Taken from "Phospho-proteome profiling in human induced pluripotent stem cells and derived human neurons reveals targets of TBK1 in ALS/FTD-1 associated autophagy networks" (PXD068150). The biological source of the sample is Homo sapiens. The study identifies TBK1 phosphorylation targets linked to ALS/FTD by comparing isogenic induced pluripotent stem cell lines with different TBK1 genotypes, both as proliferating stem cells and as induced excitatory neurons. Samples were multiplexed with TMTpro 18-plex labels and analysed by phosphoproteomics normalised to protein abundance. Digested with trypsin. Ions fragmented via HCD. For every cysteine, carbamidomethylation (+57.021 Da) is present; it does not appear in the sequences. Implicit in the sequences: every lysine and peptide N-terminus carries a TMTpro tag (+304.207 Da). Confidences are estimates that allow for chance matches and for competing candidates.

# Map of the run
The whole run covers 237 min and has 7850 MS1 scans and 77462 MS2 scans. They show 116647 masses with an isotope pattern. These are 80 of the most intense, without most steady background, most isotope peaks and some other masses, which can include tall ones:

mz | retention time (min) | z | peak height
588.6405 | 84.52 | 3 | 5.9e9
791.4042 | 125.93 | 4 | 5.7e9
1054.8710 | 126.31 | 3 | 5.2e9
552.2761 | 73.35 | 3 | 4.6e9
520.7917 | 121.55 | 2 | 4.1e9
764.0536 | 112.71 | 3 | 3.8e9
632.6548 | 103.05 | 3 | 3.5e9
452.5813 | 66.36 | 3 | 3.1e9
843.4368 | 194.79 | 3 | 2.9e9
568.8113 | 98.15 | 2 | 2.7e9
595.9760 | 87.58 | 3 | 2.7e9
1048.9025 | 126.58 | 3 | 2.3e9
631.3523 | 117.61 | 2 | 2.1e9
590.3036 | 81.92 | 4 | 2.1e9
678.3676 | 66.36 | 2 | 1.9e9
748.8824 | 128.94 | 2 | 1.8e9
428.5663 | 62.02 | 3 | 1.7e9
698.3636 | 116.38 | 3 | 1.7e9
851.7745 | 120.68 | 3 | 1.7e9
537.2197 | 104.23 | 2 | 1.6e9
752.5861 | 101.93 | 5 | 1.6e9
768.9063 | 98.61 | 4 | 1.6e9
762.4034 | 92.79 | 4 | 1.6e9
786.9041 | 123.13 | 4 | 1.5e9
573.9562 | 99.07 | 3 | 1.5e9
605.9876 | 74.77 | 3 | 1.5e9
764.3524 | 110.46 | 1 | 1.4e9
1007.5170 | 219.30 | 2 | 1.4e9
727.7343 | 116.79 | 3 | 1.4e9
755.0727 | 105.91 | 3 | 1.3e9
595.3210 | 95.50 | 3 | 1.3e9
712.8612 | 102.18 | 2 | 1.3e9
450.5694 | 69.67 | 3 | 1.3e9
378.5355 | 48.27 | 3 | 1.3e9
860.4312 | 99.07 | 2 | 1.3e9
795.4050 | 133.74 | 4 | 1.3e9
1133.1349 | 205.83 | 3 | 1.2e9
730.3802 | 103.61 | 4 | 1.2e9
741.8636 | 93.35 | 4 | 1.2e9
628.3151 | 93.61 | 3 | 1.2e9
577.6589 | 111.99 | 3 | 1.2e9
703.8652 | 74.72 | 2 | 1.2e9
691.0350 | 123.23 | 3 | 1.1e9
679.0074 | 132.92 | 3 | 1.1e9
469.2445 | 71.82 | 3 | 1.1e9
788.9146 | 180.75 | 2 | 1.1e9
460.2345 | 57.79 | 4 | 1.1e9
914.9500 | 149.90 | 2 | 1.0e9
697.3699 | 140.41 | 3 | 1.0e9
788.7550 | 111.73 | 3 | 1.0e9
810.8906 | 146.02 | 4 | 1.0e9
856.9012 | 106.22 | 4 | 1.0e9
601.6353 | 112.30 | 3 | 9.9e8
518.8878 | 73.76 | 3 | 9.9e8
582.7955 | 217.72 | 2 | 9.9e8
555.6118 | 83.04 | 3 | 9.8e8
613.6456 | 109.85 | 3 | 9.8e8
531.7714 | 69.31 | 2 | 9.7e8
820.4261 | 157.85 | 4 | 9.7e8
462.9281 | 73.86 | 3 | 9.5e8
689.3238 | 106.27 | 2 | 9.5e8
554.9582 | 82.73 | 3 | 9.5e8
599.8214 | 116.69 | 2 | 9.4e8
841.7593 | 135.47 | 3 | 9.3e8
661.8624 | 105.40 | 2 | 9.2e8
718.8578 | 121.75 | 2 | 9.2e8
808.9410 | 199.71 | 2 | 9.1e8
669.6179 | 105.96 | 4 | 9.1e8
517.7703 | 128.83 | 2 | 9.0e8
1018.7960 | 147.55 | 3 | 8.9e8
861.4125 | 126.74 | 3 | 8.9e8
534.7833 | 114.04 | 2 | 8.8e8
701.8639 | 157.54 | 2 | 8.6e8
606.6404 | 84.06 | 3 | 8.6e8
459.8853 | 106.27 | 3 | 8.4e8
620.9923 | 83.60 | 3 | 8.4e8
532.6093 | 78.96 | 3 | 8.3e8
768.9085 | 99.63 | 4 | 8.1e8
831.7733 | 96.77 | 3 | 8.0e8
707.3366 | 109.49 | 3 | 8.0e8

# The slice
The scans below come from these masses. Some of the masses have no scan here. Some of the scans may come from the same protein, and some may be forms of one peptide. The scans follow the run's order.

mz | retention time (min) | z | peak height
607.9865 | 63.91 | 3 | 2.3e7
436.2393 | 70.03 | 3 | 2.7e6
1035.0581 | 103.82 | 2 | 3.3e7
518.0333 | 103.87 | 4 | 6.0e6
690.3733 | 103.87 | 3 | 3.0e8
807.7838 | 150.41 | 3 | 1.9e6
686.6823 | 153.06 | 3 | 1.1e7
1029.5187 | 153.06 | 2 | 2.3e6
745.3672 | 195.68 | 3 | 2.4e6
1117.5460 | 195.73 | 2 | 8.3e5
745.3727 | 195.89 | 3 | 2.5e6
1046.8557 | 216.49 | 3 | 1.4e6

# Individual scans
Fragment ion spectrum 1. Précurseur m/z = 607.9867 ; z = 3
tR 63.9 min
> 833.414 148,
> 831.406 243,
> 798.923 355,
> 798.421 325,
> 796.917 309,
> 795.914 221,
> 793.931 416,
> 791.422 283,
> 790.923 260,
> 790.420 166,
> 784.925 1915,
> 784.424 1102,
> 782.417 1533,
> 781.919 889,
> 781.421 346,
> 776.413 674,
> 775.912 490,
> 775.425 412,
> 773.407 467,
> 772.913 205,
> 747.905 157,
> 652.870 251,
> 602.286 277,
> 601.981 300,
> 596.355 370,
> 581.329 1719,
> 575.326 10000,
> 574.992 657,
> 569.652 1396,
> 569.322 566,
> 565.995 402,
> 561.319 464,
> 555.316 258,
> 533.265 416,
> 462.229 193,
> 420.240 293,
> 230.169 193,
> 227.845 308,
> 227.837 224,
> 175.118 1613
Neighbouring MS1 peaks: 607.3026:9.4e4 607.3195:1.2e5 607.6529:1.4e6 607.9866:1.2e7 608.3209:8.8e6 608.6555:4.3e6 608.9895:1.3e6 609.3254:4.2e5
What each peak is: 175.12 is y1, 420.24 is b1, 462.23 is y4, 533.27 is y5, 575.33 is p-H3PO4+++, 596.36 is b5-H3PO4++, 601.98 is p-H2O+++, 602.29 is y6-H3PO4, 652.87 is y9-H3PO4++, 775.43 is b9-H3PO4++
Suggested sequence: DRKNS[Phospho]ASAER - 99%
Protein: RNA-binding protein 15 (RBM15, Q96T37)

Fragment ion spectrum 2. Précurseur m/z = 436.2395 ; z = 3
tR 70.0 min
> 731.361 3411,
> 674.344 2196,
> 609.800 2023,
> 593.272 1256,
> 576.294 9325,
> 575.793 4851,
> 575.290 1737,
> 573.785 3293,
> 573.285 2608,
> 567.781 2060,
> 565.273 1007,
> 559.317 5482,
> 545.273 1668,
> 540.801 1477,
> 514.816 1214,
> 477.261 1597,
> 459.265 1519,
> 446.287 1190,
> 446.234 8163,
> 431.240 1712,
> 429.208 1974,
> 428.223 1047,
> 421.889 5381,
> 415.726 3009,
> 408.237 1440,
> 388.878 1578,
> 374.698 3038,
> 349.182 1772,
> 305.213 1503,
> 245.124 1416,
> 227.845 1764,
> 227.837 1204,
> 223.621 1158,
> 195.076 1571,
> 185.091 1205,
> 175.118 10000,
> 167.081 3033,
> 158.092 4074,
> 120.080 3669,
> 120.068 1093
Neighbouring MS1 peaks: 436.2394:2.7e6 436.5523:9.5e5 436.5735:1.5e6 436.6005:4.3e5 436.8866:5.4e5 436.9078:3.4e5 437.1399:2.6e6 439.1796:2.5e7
What each peak is: 158.09 is y1-NH3, 167.08 is internal PS-H2O, 175.12 is y1, 185.09 is internal PS, 223.62 is y4++, 245.12 is y2-NH3, 305.21 is whole tag, 349.18 is y3, 374.70 is b4++, 415.73 is y7++, 428.22 is y4-H2O, 429.21 is y4-NH3, 431.24 is b5++, 446.23 is y4, 477.26 is b2, 559.32 is y5, 674.34 is y6, 731.36 is b4-NH3
Suggested sequence: GDRDLPSSR - 99%
Protein: RNA-binding protein 15 (RBM15, Q96T37)

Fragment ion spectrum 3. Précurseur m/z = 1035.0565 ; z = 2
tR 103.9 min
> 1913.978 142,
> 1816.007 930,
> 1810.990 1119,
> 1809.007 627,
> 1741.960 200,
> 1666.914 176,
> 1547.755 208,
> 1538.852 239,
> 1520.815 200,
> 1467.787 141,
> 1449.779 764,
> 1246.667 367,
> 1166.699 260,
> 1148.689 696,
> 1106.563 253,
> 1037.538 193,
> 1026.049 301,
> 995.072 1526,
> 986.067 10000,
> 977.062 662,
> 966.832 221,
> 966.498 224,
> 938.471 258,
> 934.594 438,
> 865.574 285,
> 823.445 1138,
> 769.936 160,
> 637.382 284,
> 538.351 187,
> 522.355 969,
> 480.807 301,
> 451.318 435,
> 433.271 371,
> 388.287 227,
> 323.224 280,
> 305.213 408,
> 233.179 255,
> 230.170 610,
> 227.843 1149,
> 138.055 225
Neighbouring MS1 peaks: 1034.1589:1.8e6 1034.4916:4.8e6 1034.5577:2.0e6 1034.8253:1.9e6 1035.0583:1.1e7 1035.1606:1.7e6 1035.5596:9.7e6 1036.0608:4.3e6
What each peak is: 305.21 is whole tag, 433.27 is b1, 451.32 is y1, 522.36 is y2, 637.38 is y3, 769.94 is y9-H3PO4++, 823.45 is y5, 865.57 is b2, 934.59 is b3-H3PO4, 938.47 is y6, 986.07 is p-H3PO4++, 1026.05 is p-H2O++, 1037.54 is y7, 1106.56 is y8-H3PO4, 1148.69 is b5-H3PO4, 1246.67 is b5, 1449.78 is b8-H3PO4, 1520.82 is b9-H3PO4, 1538.85 is y9-H3PO4, 1547.76 is b8
Suggested sequence: QKS[Phospho]VDGEDAK - 99%
Protein: Synaptotagmin-6 (SYT6, Q5T7P8)

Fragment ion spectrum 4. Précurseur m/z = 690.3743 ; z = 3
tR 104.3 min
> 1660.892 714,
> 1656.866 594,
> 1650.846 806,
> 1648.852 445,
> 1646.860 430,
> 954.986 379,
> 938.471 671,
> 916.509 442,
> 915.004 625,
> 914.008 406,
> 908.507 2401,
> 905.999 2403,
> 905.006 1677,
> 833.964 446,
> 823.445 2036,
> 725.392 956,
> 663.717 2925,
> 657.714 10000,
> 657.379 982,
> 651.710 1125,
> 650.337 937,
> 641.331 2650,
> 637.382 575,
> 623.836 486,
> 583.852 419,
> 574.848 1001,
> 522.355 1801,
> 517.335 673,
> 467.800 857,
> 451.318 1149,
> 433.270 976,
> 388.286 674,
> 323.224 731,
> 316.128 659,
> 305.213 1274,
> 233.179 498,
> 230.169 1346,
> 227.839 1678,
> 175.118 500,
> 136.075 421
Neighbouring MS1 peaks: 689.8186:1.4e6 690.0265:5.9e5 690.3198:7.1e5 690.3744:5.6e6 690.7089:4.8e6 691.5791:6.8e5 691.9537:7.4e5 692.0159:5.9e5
The same neutral mass as scan 3, at another charge and at about the same time. Recurring here: that scan's b1, y1, y2, y3, y5 and y6.
What each peak is: 305.21 is whole tag, 433.27 is b1, 451.32 is y1, 467.80 is b3-H3PO4++, 517.34 is b4-H3PO4++, 522.36 is y2, 574.85 is b5-H3PO4++, 623.84 is b5++, 637.38 is y3, 657.71 is p-H3PO4+++, 725.39 is b8-H3PO4++, 823.45 is y5, 938.47 is y6
Suggested sequence: QKS[Phospho]VDGEDAK - 99%
Protein: Synaptotagmin-6 (SYT6, Q5T7P8)

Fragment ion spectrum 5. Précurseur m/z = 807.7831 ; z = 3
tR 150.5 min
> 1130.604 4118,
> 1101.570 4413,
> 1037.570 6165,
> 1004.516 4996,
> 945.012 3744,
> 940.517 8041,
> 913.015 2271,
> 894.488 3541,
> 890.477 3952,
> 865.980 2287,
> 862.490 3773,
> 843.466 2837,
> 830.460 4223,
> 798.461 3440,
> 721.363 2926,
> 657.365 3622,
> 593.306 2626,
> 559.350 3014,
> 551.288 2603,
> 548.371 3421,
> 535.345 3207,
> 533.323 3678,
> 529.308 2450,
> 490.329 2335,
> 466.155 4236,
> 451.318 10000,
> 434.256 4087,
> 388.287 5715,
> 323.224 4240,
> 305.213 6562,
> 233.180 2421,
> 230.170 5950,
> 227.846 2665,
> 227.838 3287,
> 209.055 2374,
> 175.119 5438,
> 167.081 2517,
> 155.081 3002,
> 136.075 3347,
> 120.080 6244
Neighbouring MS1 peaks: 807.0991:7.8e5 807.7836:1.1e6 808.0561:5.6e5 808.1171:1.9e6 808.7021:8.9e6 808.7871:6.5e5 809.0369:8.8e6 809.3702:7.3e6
What each peak is: 120.08 is imm. F, 305.21 is whole tag, 434.26 is b1, 451.32 is y1, 533.32 is b2, 535.35 is y4++, 890.48 is b5, 945.01 is y11++
Suggested sequence: EVLEDFAEDGEKK - 90%
Protein: Dynamin-like GTPase OPA1, mitochondrial (OPA1, O60313)

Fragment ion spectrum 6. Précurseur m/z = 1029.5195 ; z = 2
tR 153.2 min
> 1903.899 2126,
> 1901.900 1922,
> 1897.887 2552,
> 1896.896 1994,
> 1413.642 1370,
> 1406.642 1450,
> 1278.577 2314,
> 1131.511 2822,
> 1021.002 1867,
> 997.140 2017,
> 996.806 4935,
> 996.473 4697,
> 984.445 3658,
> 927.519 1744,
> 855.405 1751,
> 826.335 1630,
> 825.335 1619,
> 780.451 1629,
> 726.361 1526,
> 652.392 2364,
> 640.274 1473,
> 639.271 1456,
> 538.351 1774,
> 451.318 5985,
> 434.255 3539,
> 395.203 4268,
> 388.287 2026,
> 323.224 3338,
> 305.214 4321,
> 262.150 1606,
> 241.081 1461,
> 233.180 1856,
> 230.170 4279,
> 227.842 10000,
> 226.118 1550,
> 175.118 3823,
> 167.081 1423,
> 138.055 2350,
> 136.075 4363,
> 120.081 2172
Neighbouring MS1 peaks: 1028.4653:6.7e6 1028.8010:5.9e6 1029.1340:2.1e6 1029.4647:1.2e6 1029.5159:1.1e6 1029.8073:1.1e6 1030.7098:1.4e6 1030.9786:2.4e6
What each peak is: 120.08 is imm. F, 136.08 is imm. Y, 305.21 is whole tag, 434.26 is b1, 451.32 is y1, 538.35 is y2, 652.39 is y3, 726.36 is b3, 780.45 is y4, 855.41 is b4, 927.52 is y5, 984.45 is b5, 1021.00 is p-NH3++, 1131.51 is b6, 1278.58 is b7, 1406.64 is b8
Suggested sequence: EYEEEFFQNSK - 99%
Protein: Dynamin-like GTPase OPA1, mitochondrial (OPA1, O60313)

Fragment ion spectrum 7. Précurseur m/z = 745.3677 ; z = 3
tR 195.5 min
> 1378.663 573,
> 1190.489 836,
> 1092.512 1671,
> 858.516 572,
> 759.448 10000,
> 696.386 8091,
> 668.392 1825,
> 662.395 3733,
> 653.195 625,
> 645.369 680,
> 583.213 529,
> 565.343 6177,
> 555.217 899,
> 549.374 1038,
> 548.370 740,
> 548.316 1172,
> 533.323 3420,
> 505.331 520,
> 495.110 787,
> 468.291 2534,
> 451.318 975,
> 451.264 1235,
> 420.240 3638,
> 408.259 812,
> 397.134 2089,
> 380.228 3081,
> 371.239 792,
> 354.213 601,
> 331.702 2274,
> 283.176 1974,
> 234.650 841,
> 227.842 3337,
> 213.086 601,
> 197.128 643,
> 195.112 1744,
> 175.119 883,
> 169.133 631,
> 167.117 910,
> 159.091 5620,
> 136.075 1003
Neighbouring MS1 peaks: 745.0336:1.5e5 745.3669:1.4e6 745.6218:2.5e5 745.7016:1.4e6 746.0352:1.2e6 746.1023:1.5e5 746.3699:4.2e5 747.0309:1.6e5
What each peak is: 136.08 is imm. Y, 159.09 is imm. W, 167.12 is internal PP-CO, 169.13 is internal VP-CO, 175.12 is y1, 195.11 is internal PP, 197.13 is internal VP, 213.09 is internal PD, 234.65 is y4++, 283.18 is y5++, 331.70 is y6++, 354.21 is y3-NH3, 371.24 is y3, 380.23 is y7++, 420.24 is b1, 451.26 is y4-NH3, 468.29 is y4, 495.11 is internal PDS[Phospho]D, 505.33 is a2, 533.32 is b2, 548.32 is y5-NH3, 565.34 is y5, 645.37 is y6-NH3, 662.40 is y6, 668.39 is a3, 696.39 is b3, 759.45 is y7, 858.52 is y8, 1092.51 is b7-H3PO4, 1190.49 is b7
Suggested sequence: DLYPDS[Phospho]DWVPPPPPVR - 99%
Protein: RNA-binding protein 15 (RBM15, Q96T37)

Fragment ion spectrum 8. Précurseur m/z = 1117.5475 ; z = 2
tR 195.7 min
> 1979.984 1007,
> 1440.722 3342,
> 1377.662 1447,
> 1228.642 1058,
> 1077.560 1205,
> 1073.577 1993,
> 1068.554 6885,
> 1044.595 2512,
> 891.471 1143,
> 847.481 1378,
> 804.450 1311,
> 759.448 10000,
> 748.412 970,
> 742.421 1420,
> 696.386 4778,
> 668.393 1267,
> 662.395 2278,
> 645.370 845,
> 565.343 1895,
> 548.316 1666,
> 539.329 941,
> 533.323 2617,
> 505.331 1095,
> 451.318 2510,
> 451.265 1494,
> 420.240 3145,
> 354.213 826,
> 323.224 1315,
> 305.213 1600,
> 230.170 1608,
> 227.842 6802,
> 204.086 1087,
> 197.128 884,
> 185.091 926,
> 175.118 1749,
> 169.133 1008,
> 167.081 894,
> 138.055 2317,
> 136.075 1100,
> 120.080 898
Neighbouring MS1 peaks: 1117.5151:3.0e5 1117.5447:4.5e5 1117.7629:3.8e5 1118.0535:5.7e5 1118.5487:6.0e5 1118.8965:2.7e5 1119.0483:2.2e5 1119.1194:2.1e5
The same neutral mass as scan 7, at another charge and at about the same time. Shared peaks include scan 7's b1, b2, b3, y1, y5, y6 and y7.
What each peak is: 136.08 is imm. Y, 169.13 is internal VP-CO, 175.12 is y1, 197.13 is internal VP, 305.21 is whole tag, 354.21 is y3-NH3, 420.24 is b1, 451.27 is y4-NH3, 505.33 is a2, 533.32 is b2, 548.32 is y5-NH3, 565.34 is y5, 645.37 is y6-NH3, 662.40 is y6, 668.39 is a3, 696.39 is b3, 742.42 is y7-NH3, 759.45 is y7, 1044.60 is y9, 1068.55 is p-H3PO4++, 1228.64 is y11-H3PO4, 1377.66 is b9-H3PO4, 1440.72 is y13-H3PO4
Suggested sequence: DLYPDS[Phospho]DWVPPPPPVR - 99%
Protein: RNA-binding protein 15 (RBM15, Q96T37)

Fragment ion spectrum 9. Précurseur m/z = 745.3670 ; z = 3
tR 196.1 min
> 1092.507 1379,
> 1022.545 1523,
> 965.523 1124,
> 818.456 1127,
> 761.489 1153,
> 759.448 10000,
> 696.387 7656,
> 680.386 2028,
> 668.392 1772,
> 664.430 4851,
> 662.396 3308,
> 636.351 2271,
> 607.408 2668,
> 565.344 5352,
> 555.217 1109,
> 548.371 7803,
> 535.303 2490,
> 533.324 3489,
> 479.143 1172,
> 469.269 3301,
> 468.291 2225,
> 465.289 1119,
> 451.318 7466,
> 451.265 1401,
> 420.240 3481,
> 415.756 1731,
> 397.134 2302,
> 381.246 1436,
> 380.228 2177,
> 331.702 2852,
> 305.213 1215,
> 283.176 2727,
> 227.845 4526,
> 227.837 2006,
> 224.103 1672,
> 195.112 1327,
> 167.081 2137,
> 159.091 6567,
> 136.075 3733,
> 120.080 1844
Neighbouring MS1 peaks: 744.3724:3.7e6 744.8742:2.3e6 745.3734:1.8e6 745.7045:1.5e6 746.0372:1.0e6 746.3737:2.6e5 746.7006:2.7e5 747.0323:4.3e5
Same neutral mass as scan 8, at another charge and at about the same time. Shared peaks include that scan's b1, b2, b3, y5, y6 and y7.
What each peak is: 136.08 is imm. Y, 159.09 is imm. W, 195.11 is internal PP, 283.18 is y5++, 305.21 is whole tag, 331.70 is y6++, 380.23 is y7++, 420.24 is b1, 451.27 is y4-NH3, 468.29 is y4, 533.32 is b2, 565.34 is y5, 662.40 is y6, 668.39 is a3, 696.39 is b3, 759.45 is y7, 1092.51 is b7-H3PO4
Suggested sequence: DLYPDS[Phospho]DWVPPPPPVR - 99%
Protein: RNA-binding protein 15 (RBM15, Q96T37)

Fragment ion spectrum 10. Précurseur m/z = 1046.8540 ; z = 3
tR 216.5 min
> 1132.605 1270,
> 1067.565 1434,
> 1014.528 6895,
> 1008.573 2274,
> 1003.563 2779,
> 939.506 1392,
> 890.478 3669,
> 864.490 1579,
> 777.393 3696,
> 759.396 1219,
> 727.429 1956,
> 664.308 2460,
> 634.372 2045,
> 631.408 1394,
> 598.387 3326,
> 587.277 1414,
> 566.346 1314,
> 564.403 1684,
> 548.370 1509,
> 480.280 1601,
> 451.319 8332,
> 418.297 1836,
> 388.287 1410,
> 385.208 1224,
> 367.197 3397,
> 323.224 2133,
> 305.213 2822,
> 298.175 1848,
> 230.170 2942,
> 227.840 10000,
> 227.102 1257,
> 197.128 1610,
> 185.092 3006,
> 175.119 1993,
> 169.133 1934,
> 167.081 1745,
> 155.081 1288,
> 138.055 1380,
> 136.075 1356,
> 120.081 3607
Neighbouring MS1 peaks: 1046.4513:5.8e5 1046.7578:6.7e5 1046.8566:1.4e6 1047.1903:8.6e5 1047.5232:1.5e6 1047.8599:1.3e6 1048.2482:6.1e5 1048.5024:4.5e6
What each peak is: 120.08 is imm. F, 305.21 is whole tag, 418.30 is b1, 451.32 is y1, 598.39 is y2, 634.37 is b3, 727.43 is y3, 864.49 is y4
Suggested sequence: ISELGS[Phospho]QLSDEAVEDGLFHEFK - 80%; alternatively ISELGSQLS[Phospho]DEAVEDGLFHEFK - 10%
Protein: RNA-binding protein 15 (RBM15, Q96T37)

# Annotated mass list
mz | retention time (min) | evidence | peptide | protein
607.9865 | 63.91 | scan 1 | DRKNS[Phospho]ASAER | RBM15
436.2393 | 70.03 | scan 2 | GDRDLPSSR | RBM15
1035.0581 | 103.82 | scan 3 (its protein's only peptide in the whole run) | QKS[Phospho]VDGEDAK | SYT6 (rests on one peptide)
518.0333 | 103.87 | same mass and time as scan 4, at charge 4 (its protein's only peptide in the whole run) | QKS[Phospho]VDGEDAK | SYT6 (rests on one peptide)
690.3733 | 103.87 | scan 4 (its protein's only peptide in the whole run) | QKS[Phospho]VDGEDAK | SYT6 (rests on one peptide)
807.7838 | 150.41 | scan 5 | EVLEDFAEDGEKK | OPA1
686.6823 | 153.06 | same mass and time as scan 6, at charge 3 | EYEEEFFQNSK | OPA1
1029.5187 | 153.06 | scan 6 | EYEEEFFQNSK | OPA1
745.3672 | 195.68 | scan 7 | DLYPDS[Phospho]DWVPPPPPVR | RBM15
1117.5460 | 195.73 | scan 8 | DLYPDS[Phospho]DWVPPPPPVR | RBM15
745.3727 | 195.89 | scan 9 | DLYPDS[Phospho]DWVPPPPPVR | RBM15
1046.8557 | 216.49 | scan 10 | ISELGS[Phospho]QLSDEAVEDGLFHEFK (site uncertain) | RBM15

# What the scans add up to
- Scans 1, 2, 7, 8, 9 and 10: 4 peptides of RNA-binding protein 15 (RBM15, Q96T37). These scans cover residues 174-195, 579-594, 628-636 and 718-727 of its 977 residues.
- Scans 5 and 6: 2 peptides of Dynamin-like GTPase OPA1, mitochondrial (OPA1, O60313). These scans cover residues 517-527 and 912-924 of its 960 residues.